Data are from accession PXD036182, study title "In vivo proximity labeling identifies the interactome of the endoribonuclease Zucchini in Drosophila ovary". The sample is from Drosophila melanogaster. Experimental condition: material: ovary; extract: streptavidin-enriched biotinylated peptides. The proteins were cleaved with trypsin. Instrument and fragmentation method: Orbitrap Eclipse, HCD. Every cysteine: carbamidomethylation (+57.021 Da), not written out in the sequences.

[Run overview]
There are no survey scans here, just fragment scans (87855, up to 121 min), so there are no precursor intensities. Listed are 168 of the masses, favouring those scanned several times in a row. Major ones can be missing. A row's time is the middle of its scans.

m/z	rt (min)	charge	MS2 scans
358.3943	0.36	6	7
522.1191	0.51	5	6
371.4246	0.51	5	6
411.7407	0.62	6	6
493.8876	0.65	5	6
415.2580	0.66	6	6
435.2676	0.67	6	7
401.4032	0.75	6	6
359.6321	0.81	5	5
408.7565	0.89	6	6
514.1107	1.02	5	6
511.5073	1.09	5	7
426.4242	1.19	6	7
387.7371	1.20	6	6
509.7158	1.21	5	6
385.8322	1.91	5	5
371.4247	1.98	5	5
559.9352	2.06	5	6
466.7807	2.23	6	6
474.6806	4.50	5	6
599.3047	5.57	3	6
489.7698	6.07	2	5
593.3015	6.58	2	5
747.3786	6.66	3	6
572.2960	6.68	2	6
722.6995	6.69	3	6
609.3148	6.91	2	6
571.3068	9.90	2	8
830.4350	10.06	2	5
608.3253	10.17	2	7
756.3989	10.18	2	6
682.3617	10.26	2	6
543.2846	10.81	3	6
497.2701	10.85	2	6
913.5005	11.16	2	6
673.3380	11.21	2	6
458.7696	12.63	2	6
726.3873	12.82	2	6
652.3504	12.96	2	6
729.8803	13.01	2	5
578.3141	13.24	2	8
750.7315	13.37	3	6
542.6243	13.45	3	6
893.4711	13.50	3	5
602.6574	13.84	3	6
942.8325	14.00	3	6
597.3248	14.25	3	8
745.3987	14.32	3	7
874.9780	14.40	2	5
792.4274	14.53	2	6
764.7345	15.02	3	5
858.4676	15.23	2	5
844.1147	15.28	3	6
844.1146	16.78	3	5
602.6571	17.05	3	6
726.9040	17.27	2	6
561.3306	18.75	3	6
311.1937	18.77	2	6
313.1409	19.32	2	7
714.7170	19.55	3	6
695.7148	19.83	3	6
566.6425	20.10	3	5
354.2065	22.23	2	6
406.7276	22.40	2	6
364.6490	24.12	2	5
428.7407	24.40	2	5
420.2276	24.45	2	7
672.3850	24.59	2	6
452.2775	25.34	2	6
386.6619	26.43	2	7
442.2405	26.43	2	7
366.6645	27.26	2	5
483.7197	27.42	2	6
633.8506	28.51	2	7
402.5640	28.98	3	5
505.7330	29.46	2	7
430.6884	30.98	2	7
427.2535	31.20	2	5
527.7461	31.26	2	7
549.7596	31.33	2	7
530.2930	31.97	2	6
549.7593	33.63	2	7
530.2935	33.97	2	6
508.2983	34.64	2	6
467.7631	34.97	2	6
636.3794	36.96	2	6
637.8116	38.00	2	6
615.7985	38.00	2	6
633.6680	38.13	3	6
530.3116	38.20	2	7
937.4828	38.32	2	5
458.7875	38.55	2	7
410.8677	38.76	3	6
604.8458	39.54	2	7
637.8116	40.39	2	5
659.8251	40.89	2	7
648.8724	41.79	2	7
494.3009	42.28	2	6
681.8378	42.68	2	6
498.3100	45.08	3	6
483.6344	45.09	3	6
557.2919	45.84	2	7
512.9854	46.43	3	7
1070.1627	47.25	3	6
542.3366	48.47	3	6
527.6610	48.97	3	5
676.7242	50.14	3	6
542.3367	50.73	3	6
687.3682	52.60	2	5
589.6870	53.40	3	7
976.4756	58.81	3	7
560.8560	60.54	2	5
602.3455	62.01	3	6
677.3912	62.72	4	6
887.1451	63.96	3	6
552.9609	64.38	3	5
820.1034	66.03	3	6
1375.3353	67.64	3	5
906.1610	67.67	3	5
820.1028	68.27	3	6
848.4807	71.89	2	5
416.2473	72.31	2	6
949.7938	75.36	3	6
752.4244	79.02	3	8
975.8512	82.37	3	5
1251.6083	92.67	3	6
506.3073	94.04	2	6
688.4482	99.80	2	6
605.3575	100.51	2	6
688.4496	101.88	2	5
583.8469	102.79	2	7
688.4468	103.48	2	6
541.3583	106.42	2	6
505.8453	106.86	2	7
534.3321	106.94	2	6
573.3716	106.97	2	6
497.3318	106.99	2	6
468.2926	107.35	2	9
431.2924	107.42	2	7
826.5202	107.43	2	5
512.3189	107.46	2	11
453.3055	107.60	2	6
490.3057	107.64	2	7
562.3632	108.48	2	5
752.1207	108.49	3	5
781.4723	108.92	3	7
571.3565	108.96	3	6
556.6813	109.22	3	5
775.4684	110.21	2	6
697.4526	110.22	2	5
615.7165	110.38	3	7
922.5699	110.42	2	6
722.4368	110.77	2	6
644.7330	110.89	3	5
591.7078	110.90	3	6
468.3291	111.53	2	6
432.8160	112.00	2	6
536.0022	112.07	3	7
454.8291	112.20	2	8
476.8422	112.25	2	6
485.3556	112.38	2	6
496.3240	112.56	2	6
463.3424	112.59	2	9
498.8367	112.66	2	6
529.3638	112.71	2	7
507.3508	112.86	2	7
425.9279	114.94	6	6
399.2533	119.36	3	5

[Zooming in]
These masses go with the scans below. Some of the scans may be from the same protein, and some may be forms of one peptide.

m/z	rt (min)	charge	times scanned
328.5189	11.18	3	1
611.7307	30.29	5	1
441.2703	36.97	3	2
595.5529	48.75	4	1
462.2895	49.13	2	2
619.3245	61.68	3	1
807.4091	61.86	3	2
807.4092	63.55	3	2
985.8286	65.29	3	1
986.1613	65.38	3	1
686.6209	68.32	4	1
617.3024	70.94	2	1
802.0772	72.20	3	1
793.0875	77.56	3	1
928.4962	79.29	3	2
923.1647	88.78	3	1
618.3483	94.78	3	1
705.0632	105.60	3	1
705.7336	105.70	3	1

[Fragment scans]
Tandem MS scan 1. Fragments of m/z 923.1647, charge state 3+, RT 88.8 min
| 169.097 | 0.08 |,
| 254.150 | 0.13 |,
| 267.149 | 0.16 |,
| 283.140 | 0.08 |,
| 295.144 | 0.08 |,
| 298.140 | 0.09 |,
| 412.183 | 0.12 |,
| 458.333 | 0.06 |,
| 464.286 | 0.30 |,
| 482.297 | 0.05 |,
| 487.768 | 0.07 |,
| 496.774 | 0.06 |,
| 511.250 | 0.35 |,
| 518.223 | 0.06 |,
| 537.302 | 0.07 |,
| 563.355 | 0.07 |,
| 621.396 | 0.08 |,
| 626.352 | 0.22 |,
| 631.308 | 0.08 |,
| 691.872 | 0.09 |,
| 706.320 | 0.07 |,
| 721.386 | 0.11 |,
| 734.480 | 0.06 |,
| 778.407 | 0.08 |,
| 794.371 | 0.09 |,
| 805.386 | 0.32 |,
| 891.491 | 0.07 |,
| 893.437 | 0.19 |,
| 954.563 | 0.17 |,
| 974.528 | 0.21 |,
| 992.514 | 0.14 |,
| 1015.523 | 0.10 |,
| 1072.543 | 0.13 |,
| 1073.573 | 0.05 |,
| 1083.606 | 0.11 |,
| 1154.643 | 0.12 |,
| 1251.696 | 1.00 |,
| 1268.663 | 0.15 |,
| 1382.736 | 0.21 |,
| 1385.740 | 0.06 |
Interpretation: FFPGQEVPIGLTVMPAEGYLYVVLK (0.99)
Identified fragments:
1251.696  y11
511.250  internal PGQEV
805.386  b7
626.352  y11(2+)
1382.736  y12
954.563  y8
267.149  a2
1268.663  b12-H2O
1072.543  b10
1154.643  y10
412.183  internal PGQE
1083.606  y9
1015.523  b9
298.140  internal PAE
691.872  y12(2+)
621.396  y5
283.140  internal PGQ
169.097  internal PA
631.308  internal PAEGYL
295.144  b2
706.320  b6
1385.740  b13
734.480  y6
458.333  y4
518.223  internal PAEGY
482.297  internal PIGLT

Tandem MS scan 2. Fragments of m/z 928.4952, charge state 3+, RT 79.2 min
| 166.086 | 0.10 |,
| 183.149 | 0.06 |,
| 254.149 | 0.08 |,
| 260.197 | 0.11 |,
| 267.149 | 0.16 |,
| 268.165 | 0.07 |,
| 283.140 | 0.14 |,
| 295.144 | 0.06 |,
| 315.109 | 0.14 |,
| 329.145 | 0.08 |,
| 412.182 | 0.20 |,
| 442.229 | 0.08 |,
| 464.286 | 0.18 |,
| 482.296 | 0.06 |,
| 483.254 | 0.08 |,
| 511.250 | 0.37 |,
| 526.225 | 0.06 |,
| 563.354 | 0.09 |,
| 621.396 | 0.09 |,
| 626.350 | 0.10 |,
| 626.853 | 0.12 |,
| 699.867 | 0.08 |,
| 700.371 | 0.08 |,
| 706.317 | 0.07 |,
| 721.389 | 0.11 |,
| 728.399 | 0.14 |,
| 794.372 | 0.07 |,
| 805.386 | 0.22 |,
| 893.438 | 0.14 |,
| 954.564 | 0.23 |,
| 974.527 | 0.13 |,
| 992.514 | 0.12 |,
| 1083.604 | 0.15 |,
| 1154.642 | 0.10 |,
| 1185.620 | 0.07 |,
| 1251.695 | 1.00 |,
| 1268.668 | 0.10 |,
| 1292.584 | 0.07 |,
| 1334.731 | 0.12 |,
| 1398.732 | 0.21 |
Relative to scan 1, the neutral mass is about 15.99 Da heavier. The peaks in common include scan 1's b6, b7, y5, y8, y9, y10, y11 and y11(2+). Shifted by that mass, divided by the ion's charge: that scan's y12 to 1398.732, y12(2+) to 699.867.
Interpretation: FFPGQEVPIGLTVM(ox)PAEGYLYVVLK (0.90)
Identified fragments:
1251.695  y11
511.250  internal PGQEV
954.564  y8
805.386  b7
1398.732  y12
412.182  internal PGQE
267.149  a2
1083.604  y9
283.140  internal PGQ
1334.731  y12-CH4SO
626.853  y11(2+) 13C
260.197  y2
1268.668  b12-H2O
626.350  y11(2+)
1154.642  y10
621.396  y5
700.371  y12(2+) 13C
699.867  y12(2+)
268.165  internal PIG
1185.620  b11
706.317  b6
482.296  internal PIGLT
295.144  b2

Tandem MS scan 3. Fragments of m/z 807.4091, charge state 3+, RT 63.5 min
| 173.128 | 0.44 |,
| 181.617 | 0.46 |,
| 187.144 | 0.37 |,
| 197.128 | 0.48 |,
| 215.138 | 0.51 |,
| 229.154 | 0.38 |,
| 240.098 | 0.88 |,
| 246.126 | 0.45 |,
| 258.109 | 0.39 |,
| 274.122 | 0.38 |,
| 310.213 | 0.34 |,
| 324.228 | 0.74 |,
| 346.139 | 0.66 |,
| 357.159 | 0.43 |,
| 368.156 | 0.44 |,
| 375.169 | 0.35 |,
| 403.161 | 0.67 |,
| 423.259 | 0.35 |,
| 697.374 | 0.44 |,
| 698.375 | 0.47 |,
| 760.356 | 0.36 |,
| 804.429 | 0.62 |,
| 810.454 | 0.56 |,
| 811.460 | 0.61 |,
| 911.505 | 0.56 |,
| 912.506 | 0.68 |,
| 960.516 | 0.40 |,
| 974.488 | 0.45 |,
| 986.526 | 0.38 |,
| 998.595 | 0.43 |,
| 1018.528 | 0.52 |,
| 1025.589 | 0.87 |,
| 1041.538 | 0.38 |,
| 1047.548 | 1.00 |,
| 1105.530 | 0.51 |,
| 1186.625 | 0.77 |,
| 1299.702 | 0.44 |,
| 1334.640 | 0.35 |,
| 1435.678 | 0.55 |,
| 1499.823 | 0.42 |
Interpretation: EQQPLLLYTTQMTIMGM(ox)HLR (0.50); or EQQPLLLYTTQMTIM(ox)GMHLR (0.40)
Identified fragments for the first candidate:
240.098  b2-H2O
324.228  internal PLL
1435.678  y12
1105.530  y9
974.488  y8
368.156  b3-H2O
258.109  b2
1041.538  y9-CH4SO
760.356  y6
1334.640  y11

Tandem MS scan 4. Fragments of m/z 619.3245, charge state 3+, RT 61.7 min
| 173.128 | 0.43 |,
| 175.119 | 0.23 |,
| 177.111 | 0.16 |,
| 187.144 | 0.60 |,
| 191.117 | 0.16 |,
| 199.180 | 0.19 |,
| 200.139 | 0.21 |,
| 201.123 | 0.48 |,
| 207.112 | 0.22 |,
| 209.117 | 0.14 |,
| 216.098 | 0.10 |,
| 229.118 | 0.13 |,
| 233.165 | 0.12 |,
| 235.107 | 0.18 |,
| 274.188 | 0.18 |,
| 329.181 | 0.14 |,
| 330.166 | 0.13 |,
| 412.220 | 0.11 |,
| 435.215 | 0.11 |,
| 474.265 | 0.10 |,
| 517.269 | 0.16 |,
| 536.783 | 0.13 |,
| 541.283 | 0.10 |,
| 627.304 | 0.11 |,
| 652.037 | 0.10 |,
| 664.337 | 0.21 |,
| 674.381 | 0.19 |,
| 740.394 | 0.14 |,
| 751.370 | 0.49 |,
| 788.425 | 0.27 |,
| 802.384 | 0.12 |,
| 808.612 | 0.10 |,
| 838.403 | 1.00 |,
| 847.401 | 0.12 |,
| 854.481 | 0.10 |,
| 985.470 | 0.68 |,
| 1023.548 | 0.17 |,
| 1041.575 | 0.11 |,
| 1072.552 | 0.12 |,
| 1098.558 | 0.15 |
Interpretation: SLQSGATLLFSSFNEVR (0.99)
Identified fragments:
838.403  y7
985.470  y8
751.370  y6
201.123  b2
173.128  a2
175.119  y1
207.112  internal FS-CO
664.337  y5
235.107  internal FS
274.188  y2
517.269  y4
1098.558  y9
740.394  b8-H2O
329.181  b3
229.118  internal EV
627.304  b7-H2O
216.098  internal QS

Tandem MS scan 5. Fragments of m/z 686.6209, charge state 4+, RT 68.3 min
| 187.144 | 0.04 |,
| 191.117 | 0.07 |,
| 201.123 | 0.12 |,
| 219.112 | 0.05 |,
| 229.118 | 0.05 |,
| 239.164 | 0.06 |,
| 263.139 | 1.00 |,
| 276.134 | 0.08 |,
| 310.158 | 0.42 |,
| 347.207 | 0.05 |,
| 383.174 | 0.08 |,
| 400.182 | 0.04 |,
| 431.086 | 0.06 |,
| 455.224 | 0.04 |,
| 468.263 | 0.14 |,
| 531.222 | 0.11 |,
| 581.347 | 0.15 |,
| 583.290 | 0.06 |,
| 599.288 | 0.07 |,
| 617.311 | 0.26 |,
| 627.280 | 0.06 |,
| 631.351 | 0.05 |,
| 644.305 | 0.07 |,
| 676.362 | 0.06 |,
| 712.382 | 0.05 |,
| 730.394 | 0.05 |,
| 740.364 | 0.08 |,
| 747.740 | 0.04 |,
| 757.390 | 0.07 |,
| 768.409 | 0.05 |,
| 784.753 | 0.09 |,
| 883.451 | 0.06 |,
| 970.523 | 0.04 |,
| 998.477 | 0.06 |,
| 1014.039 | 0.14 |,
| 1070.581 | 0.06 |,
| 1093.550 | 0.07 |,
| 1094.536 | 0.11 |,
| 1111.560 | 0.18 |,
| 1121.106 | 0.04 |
Interpretation: AFGVQTISGTGALRVAADFLHTQLNR (0.90)
Identified fragments:
1014.039  y19(2+)
276.134  b3
191.117  a2
676.362  y19(3+)
1070.581  y20(2+)
219.112  b2
631.351  y5
768.409  y6
747.740  y21(3+)
970.523  y18(2+)
1121.106  y21(2+)

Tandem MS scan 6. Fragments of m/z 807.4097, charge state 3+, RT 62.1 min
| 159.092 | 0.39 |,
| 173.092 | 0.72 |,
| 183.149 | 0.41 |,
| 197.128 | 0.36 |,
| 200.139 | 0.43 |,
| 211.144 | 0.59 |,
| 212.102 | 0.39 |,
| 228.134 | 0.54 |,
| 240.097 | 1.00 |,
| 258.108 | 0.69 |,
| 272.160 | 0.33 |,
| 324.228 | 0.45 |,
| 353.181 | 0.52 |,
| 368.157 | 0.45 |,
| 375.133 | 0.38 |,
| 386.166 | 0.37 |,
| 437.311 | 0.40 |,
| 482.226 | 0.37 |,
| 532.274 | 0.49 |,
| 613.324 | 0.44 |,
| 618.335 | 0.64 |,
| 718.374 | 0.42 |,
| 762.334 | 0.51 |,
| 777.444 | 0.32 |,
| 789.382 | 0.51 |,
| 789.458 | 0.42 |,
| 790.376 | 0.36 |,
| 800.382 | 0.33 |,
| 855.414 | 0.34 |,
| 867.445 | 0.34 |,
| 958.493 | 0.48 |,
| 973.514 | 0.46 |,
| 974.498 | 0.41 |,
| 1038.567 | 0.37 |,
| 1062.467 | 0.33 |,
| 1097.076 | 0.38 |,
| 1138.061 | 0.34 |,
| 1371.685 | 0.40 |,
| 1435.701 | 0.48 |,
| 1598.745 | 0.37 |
Interpretation: EQQPLLLYTTQM(ox)TIMGMHLR (0.60); or EQQPLLLYTTQMTIM(ox)GMHLR (0.30)
Identified fragments for the first candidate:
240.097  b2-H2O
258.108  b2
958.493  y8
324.228  internal PLL
368.157  b3-H2O
613.324  y5
1371.685  y12-CH4SO
437.311  internal PLLL
386.166  b3
1598.745  y13

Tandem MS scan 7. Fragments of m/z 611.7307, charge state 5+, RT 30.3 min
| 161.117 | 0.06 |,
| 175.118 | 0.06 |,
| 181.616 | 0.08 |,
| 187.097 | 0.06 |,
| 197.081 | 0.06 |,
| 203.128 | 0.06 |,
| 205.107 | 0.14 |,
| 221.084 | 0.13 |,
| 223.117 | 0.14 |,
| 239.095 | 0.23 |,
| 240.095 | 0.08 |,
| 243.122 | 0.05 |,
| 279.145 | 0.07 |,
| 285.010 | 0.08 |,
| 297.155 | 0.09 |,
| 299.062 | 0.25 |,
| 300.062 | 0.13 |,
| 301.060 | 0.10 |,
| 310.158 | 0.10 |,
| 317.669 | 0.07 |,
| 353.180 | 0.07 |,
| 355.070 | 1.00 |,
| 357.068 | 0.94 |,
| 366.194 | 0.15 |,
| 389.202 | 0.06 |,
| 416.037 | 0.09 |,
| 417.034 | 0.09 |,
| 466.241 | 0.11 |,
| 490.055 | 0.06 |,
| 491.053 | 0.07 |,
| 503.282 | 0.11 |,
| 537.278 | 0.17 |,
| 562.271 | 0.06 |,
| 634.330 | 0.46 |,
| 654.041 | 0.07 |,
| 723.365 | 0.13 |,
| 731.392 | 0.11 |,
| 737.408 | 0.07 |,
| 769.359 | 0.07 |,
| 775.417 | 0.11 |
Interpretation: NGATKAAVHSQLTLLIRGQYSNPPAYGAR (0.90)
Identified fragments:
634.330  y6
537.278  y5
366.194  y7(2+)
775.417  b22(3+)
466.241  y4
737.408  b21(3+)
654.041  b19(3+)
317.669  y6(2+)
175.118  y1

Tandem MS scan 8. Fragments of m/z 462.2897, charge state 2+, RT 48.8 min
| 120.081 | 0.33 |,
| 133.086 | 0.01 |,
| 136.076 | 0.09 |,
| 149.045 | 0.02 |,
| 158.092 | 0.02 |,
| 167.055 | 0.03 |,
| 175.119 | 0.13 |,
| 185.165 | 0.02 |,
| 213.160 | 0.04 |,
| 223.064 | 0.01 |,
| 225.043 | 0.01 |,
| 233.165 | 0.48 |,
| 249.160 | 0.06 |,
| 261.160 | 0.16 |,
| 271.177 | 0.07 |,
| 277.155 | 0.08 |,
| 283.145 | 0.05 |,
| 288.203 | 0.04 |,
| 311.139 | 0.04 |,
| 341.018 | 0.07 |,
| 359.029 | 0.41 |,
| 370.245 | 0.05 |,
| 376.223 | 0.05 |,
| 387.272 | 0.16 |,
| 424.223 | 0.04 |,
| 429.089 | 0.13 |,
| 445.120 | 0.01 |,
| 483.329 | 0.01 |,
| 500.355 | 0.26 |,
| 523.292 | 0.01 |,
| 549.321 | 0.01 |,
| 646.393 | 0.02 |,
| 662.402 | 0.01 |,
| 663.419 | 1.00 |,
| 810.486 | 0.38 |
Interpretation: IFYIVIR (0.99)
Identified fragments:
663.419  y5
233.165  a2
810.486  y6
120.081  Imm-F
500.355  y4
261.160  b2
387.272  y3
175.119  y1
136.076  Imm-Y
277.155  internal YI
271.177  y2-NH3
249.160  internal YI-CO
283.145  internal FY-CO
376.223  internal YIV
370.245  y3-NH3
424.223  b3
311.139  internal FY
288.203  y2
213.160  internal IV
185.165  internal IV-CO
646.393  y5-NH3
158.092  y1-NH3
523.292  internal FYIV
483.329  y4-NH3

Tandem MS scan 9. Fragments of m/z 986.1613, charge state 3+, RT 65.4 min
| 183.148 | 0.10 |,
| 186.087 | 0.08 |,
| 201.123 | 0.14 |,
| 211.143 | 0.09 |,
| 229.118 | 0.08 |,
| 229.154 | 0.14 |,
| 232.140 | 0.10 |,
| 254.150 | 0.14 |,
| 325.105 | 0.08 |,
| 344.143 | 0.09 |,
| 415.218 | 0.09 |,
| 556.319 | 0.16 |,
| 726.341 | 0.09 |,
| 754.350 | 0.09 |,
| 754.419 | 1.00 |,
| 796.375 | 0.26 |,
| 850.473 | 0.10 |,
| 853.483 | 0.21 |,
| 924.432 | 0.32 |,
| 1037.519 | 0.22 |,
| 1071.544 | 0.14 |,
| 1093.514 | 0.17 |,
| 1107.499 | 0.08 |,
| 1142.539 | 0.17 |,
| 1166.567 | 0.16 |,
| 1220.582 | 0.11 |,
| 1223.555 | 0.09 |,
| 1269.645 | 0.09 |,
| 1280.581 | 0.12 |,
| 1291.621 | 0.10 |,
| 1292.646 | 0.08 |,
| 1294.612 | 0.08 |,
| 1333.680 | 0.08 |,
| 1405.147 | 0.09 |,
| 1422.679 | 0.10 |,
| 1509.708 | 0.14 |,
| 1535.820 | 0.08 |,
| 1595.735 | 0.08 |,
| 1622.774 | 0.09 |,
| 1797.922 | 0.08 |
Interpretation: LSVDWVTGNVYVLSGAQEIQACSFVGR isolated at M+1 (0.90)
Identified fragments:
924.432  y8
796.375  y7
1037.519  y9
1166.567  y10
1509.708  y14
1071.544  b10
201.123  b2
232.140  y2
1422.679  y13
415.218  b4
1622.774  y15
1333.680  b12
1294.612  y11

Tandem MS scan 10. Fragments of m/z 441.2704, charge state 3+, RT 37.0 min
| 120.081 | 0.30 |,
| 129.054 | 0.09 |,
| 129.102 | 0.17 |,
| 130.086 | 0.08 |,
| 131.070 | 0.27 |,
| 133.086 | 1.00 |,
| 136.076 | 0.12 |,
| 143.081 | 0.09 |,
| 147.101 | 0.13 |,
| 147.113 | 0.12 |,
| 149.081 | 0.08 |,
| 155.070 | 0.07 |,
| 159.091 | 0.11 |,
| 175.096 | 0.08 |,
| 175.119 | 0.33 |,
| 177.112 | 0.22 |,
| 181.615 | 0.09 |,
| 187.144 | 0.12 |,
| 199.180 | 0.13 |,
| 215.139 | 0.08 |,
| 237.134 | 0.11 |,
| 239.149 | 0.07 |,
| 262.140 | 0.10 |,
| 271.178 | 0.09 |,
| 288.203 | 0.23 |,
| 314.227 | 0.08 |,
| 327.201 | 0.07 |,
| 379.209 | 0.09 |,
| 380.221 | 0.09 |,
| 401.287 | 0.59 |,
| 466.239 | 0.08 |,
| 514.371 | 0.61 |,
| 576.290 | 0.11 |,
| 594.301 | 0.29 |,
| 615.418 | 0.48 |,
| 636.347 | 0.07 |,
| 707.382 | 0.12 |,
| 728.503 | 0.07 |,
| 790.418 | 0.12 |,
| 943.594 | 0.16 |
Interpretation: AAVHSQLTLLIR (0.99)
Identified fragments:
514.371  y4
401.287  y3
615.418  y5
175.119  y1
594.301  b6
288.203  y2
943.594  y8
187.144  internal LT-CO
707.382  b7
790.418  b8-H2O
576.290  b6-H2O
237.134  internal VH
271.178  y2-NH3
379.209  b4
143.081  b2
215.139  internal LT
466.239  b5
728.503  y6

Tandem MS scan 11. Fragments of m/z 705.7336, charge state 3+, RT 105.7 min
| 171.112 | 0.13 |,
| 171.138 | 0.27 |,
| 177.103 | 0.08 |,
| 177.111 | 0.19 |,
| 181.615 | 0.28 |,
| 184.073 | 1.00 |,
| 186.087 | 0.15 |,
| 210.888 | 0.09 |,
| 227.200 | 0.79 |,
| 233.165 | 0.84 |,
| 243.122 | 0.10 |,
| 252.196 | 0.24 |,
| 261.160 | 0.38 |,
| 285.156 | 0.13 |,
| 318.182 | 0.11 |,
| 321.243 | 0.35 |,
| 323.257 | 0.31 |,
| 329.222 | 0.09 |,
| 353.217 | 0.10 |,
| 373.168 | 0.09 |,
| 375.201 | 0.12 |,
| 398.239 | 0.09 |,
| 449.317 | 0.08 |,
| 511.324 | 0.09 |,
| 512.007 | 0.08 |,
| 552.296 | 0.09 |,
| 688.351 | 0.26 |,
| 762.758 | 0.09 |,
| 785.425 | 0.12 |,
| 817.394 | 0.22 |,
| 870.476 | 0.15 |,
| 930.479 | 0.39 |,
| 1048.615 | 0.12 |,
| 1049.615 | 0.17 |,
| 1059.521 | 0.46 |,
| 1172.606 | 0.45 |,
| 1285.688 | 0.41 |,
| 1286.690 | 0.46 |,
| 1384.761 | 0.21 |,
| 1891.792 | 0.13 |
Interpretation: LFIGLGQVLLEIEHTAFGR isolated at M+2 (0.99)
Identified fragments:
233.165  a2
1286.690  y11 13C
1059.521  y9
1172.606  y10
1285.688  y11
930.479  y8
261.160  b2
688.351  y6
817.394  y7
1384.761  y12
870.476  y16(2+)
285.156  internal GQV
785.425  y14(2+)
318.182  internal FIG
398.239  internal LGQV

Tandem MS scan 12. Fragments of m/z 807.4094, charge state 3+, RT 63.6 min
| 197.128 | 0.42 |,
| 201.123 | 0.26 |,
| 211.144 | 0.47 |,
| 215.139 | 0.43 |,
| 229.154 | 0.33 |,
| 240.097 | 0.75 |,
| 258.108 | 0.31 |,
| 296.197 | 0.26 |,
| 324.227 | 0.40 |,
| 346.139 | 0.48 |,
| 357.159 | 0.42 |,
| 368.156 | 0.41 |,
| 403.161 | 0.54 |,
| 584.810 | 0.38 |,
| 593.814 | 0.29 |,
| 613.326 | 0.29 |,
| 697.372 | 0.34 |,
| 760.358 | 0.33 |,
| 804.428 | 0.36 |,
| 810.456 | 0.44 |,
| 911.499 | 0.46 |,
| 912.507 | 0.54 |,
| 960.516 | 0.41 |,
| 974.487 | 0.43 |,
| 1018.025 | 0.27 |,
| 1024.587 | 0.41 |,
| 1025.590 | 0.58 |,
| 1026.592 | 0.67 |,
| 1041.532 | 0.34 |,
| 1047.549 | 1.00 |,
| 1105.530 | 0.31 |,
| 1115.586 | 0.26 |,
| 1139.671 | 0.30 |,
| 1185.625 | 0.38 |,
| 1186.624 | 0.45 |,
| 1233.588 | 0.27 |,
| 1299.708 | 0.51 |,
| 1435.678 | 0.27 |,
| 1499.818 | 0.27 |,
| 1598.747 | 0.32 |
Interpretation: EQQPLLLYTTQMTIM(ox)GMHLR (0.85); or other (0.15)
Identified fragments:
240.097  b2-H2O
974.487  y8
368.156  b3-H2O
324.227  internal PLL
1041.532  y9-CH4SO
760.358  y6
1598.747  y13
1105.530  y9
258.108  b2
613.326  y5
1435.678  y12
1233.588  y10
1018.025  y17(2+)

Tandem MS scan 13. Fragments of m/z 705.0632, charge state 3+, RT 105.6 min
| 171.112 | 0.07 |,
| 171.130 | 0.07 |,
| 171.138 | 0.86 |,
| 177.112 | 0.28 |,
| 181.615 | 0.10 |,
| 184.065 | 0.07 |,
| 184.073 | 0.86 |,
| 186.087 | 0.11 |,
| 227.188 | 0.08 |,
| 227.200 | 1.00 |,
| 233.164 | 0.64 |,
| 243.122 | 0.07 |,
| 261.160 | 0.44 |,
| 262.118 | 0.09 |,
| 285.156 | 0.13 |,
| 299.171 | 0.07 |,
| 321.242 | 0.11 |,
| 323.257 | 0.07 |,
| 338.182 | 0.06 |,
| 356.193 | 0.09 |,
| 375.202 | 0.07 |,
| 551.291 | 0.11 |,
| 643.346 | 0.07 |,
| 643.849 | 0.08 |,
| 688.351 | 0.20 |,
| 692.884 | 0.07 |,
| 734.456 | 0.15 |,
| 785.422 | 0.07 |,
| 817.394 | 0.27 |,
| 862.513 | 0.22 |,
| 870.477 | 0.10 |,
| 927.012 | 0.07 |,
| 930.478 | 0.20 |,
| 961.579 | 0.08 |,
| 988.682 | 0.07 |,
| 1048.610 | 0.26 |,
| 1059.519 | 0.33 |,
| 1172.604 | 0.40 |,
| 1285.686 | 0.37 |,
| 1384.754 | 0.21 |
Interpretation: LFIGLGQVLLEIEHTAFGR (0.99)
Identified fragments:
233.164  a2
261.160  b2
1172.604  y10
1285.686  y11
1059.519  y9
817.394  y7
1384.754  y12
688.351  y6
930.478  y8
285.156  internal GQV
551.291  y5
186.087  internal GQ
870.477  y16(2+)
356.193  internal GLGQ
643.849  y11(2+) 13C
299.171  internal LGQ
785.422  y14(2+)
927.012  y17(2+)
171.112  internal IG
643.346  y11(2+)
692.884  y12(2+)

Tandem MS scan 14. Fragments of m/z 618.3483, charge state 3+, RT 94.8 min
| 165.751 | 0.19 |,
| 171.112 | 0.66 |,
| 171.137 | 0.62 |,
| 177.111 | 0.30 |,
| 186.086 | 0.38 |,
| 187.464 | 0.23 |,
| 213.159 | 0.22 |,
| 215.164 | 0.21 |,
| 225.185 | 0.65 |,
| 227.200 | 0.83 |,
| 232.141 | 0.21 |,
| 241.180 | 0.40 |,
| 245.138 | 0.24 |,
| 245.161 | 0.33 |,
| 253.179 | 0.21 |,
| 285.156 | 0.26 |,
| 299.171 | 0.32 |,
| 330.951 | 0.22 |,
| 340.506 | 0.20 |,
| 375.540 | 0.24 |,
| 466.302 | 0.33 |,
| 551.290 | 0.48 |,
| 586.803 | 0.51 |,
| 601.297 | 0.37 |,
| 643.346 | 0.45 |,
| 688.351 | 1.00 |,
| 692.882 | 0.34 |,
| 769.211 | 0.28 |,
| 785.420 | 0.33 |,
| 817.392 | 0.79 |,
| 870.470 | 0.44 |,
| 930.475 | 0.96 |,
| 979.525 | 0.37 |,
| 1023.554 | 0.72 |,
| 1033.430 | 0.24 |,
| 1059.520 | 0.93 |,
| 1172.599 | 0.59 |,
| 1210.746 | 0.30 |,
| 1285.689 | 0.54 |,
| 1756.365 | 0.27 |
Compared with scan 13, the neutral mass is about 260.14 Da lighter. Shared peaks include scan 13's y8, y9, y10, y11, y11(2+), y12(2+), y14(2+) and y16(2+).
Interpretation: IGLGQVLLEIEHTAFGR (0.99)
Identified fragments:
688.351  y6
930.475  y8
1059.520  y9
817.392  y7
171.112  b2
1172.599  y10
1285.689  y11
586.803  y10(2+)
551.290  y5
643.346  y11(2+)
870.470  y16(2+)
186.086  internal GQ
692.882  y12(2+)
785.420  y14(2+)
299.171  internal LGQ
285.156  internal GQV
213.159  internal VL
232.141  y2

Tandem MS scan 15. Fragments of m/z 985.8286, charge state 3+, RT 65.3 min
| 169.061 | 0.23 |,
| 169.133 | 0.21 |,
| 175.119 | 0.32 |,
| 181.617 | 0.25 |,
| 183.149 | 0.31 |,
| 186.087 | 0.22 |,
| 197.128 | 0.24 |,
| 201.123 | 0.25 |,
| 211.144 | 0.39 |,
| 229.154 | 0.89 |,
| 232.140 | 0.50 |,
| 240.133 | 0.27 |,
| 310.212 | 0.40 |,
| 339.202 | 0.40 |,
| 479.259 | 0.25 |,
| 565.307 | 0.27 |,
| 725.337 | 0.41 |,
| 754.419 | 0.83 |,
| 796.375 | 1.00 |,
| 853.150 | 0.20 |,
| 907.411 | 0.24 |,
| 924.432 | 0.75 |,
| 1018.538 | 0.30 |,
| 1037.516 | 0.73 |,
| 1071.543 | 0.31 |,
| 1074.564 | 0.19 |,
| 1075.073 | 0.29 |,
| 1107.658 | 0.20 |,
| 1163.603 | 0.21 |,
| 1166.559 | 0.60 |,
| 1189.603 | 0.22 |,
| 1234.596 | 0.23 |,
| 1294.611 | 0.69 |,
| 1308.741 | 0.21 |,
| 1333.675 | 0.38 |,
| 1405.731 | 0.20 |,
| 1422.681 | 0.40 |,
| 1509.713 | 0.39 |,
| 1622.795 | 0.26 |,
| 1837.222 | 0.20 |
Interpretation: LSVDWVTGNVYVLSGAQEIQACSFVGR (0.99)
Identified fragments:
796.375  y7
924.432  y8
1037.516  y9
1294.611  y11
1166.559  y10
232.140  y2
725.337  y6
1422.681  y13
1509.713  y14
1333.675  b12
175.119  y1
1071.543  b10
565.307  y5
1622.795  y15
201.123  b2
907.411  y8-NH3
1234.596  b11

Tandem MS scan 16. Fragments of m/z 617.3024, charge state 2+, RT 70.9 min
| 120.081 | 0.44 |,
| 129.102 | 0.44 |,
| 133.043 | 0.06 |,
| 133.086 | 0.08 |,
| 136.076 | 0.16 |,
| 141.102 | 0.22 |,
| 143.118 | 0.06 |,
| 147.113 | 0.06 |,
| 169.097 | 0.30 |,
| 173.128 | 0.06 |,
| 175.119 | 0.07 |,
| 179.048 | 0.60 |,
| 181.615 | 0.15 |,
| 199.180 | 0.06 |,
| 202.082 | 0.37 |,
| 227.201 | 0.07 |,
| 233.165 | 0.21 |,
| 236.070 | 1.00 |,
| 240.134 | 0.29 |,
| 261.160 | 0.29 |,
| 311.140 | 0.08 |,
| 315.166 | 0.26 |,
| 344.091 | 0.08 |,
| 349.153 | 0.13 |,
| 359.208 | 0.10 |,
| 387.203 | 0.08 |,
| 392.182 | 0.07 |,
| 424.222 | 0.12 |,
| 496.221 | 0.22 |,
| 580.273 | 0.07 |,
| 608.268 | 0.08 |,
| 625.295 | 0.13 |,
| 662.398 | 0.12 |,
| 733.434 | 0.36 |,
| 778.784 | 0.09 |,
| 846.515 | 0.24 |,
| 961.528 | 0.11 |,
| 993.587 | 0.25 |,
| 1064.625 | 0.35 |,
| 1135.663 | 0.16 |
Interpretation: SNIYFIFLGC (0.99)
Identified fragments:
236.070  y2
179.048  y1
120.081  Imm-F
202.082  b2
261.160  internal FI
315.166  b3
496.221  y4
233.165  internal FI-CO
136.076  Imm-Y
349.153  y3
625.295  b5
424.222  internal IYF
311.140  internal YF
608.268  b5-NH3
133.043  Imm-C(cam)

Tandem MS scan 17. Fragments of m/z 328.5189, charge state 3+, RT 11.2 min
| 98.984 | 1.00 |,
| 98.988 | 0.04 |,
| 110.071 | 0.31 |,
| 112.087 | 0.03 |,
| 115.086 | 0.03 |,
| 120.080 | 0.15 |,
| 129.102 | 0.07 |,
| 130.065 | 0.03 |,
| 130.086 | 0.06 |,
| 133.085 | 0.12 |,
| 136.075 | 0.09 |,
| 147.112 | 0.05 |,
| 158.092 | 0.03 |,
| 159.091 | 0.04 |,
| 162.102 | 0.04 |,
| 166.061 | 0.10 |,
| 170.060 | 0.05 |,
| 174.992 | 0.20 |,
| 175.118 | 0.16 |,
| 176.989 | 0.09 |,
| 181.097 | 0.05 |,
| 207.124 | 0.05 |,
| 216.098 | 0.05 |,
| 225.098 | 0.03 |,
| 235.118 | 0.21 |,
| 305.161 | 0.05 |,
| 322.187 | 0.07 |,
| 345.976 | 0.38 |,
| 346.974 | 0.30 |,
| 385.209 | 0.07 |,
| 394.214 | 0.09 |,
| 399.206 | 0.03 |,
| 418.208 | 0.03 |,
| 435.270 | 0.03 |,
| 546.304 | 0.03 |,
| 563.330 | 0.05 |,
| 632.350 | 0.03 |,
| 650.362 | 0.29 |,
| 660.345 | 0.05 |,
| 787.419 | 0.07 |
Interpretation: VPHSQIFR (0.99)
Identified fragments:
110.071  Imm-H
650.362  y5
175.118  y1
120.080  Imm-F
394.214  y6(2+)
787.419  y6
385.209  y6-H2O(2+)
322.187  y2
305.161  y2-NH3
563.330  y4
435.270  y3
158.092  y1-NH3
546.304  y4-NH3
632.350  y5-H2O
112.087  Imm-R-NH3

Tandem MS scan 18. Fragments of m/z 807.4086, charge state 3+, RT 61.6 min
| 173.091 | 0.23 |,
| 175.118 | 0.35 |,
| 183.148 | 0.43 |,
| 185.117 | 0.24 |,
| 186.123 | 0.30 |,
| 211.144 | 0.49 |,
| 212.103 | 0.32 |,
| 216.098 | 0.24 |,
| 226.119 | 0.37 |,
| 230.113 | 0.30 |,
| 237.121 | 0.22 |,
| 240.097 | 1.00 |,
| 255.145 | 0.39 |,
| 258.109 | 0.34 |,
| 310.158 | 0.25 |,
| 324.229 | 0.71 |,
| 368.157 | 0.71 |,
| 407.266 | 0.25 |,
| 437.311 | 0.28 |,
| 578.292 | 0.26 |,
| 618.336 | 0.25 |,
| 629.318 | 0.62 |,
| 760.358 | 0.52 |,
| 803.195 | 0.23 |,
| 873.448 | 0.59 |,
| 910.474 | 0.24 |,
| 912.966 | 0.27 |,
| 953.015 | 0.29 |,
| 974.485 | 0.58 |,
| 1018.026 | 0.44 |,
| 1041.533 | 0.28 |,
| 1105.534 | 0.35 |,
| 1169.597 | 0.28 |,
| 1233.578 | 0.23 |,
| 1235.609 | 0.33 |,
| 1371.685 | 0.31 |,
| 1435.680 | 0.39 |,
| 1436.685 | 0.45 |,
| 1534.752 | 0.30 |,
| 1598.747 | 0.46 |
Same precursor as scan 12, but 2 min earlier. A modification may sit on another residue here, which would move the fragments between the two sites. The peaks in common include scan 12's b2, y6, y8, y9, y10, y12, y13 and y17(2+).
Interpretation: EQQPLLLYTTQMTIMGM(ox)HLR (0.98)
Identified fragments:
240.097  b2-H2O
368.157  b3-H2O
324.229  internal PLL
629.318  y5
873.448  y7
974.485  y8
760.358  y6
211.144  internal PL
1598.747  y13
1436.685  y12 13C
1018.026  y17(2+)
183.148  internal PL-CO
1435.680  y12
226.119  internal QP
175.118  y1
1105.534  y9
258.109  b2
1371.685  y12-CH4SO
1534.752  y13-CH4SO
230.113  a2
437.311  internal PLLL
1041.533  y9-CH4SO
1169.597  y10-CH4SO
912.966  y15(2+)
578.292  b5-H2O
1233.578  y10

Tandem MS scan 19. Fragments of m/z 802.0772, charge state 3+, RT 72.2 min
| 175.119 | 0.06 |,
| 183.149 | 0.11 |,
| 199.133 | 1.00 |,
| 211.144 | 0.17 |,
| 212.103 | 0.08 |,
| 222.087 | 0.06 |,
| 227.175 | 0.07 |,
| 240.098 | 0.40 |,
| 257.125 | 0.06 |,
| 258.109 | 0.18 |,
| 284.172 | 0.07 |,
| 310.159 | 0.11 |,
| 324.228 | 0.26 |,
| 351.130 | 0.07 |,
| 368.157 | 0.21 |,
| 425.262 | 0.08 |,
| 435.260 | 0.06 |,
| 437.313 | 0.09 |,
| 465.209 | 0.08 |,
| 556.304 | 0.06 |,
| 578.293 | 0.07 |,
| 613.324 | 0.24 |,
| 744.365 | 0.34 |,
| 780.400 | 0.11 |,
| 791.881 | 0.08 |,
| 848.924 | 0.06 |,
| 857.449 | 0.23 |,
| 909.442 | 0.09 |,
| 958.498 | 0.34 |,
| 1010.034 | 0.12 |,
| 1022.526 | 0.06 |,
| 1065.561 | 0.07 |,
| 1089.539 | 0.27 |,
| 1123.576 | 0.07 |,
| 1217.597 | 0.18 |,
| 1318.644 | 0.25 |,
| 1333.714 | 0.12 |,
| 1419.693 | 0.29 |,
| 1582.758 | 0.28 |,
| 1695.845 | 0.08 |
Against scan 18, the neutral mass is about 15.99 Da lighter. The peaks in common include that scan's b2 and y1. Moved by the same mass: that scan's y5 to 613.324, y6 to 744.365, y7 to 857.449, y8 to 958.498, y9 to 1089.539.
Interpretation: EQQPLLLYTTQMTIMGMHLR (0.99)
Identified fragments:
240.098  b2-H2O
744.365  y6
958.498  y8
1419.693  y12
1582.758  y13
1089.539  y9
324.228  internal PLL
1318.644  y11
613.324  y5
857.449  y7
368.157  b3-H2O
258.109  b2
1217.597  y10
211.144  internal PL
1010.034  y17(2+)
183.149  internal PL-CO
437.313  internal PLLL
1695.845  y14
465.209  b4-H2O
791.881  y13(2+)
425.262  y3
578.293  b5-H2O
227.175  internal LL
257.125  internal QQ
175.119  y1
556.304  y4

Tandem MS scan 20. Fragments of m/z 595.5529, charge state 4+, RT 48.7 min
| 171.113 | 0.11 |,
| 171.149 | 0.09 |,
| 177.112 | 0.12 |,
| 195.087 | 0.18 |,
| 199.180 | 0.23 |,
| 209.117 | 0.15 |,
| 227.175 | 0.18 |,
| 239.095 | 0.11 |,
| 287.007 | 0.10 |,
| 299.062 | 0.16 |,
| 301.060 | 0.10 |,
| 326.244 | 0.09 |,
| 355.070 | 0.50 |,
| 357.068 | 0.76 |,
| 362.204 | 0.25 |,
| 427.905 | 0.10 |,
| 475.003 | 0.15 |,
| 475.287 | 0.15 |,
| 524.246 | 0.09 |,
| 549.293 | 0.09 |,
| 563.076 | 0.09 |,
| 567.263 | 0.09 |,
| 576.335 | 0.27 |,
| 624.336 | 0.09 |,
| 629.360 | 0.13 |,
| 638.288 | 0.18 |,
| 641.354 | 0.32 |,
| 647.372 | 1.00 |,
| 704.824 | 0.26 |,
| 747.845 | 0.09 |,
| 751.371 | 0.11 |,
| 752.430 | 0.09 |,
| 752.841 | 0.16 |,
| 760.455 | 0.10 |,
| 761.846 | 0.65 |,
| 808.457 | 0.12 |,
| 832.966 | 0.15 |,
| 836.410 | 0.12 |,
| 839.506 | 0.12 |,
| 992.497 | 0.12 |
Interpretation: GHTDLNINMHFQNPLATLGGTK (0.99)
Identified fragments:
647.372  y7
761.846  b13(2+)
576.335  y6
704.824  b12(2+)
362.204  y4
638.288  b6
195.087  b2
752.841  b13-H2O(2+)
475.287  y5
629.360  y7-H2O
751.371  b7
171.113  internal LG
760.455  y8
567.263  b10(2+)
524.246  b5

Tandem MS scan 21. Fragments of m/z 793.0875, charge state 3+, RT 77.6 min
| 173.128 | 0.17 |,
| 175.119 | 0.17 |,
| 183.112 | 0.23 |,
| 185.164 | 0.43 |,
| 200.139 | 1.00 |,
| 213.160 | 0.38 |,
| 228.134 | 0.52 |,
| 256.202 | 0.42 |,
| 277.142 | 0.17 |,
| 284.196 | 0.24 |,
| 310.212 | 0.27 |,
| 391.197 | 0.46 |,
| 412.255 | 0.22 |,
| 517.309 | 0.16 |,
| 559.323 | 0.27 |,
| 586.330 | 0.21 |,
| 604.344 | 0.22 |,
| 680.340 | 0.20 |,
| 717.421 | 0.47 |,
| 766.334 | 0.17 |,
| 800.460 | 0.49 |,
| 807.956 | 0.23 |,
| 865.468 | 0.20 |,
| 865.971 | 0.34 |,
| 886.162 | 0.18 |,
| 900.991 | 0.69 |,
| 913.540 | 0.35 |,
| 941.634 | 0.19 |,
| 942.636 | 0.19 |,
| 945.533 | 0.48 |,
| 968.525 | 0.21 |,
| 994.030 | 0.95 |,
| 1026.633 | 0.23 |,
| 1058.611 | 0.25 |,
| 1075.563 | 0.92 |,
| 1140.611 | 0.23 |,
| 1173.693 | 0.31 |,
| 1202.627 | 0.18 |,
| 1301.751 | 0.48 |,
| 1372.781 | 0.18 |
Interpretation: NLYWADTERAVIEVLSLQTR (0.99)
Identified fragments:
200.139  a2
994.030  y17(2+)
1075.563  y18(2+)
900.991  y16(2+)
228.134  b2
945.533  y8
717.421  y6
391.197  b3
185.164  internal VI-CO
213.160  internal VI
865.971  y15(2+) 13C
1058.611  y9
284.196  internal AVI
807.956  y14(2+)
604.344  y5
586.330  y5-H2O
865.468  y15(2+)
175.119  y1
517.309  y4

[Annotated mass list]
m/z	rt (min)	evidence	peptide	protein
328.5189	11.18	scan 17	VPHSQIFR	yl
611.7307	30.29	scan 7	NGATKAAVHSQLTLLIRGQYSNPPAYGAR	Got1
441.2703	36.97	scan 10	AAVHSQLTLLIR	Got1
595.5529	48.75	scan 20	GHTDLNINMHFQNPLATLGGTK	yl
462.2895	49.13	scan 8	IFYIVIR	yl
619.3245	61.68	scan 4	SLQSGATLLFSSFNEVR	yl
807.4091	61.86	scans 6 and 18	EQQPLLLYTTQMTIMGM(ox)HLR	yl
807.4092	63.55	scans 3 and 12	EQQPLLLYTTQMTIM(ox)GMHLR	yl
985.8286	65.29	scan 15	LSVDWVTGNVYVLSGAQEIQACSFVGR	yl
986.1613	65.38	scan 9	LSVDWVTGNVYVLSGAQEIQACSFVGR isolated at M+1	yl
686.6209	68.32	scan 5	AFGVQTISGTGALRVAADFLHTQLNR	Got1
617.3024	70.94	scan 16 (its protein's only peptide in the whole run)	SNIYFIFLGC	Kazal-like domain-containing protein (Q9VYH8) (rests on one peptide)
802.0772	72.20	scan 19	EQQPLLLYTTQMTIMGMHLR	yl
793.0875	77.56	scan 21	NLYWADTERAVIEVLSLQTR	yl
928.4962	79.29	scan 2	FFPGQEVPIGLTVM(ox)PAEGYLYVVLK	yl
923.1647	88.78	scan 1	FFPGQEVPIGLTVMPAEGYLYVVLK	yl
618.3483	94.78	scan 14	IGLGQVLLEIEHTAFGR	yl
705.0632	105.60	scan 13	LFIGLGQVLLEIEHTAFGR	yl
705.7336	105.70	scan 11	LFIGLGQVLLEIEHTAFGR isolated at M+2	yl

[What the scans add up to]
- Scans 1, 2, 3, 4, 6, 8, 9, 11, 12, 13, 14, 15, 17, 18, 19, 20 and 21: 10 peptides of Vitellogenin receptor Yl (yl, P98163). These scans cover residues 396-415, 709-727, 794-813, 820-844, 903-910, 1458-1474, 1538-1564, 1590-1596 and 1827-1848 of its 1984 residues.
- Scans 5, 7 and 10: 3 peptides of Aspartate aminotransferase, cytoplasmic (Got1, Q8IHB4). These scans cover residues 130-155 and 301-329 of its 448 residues.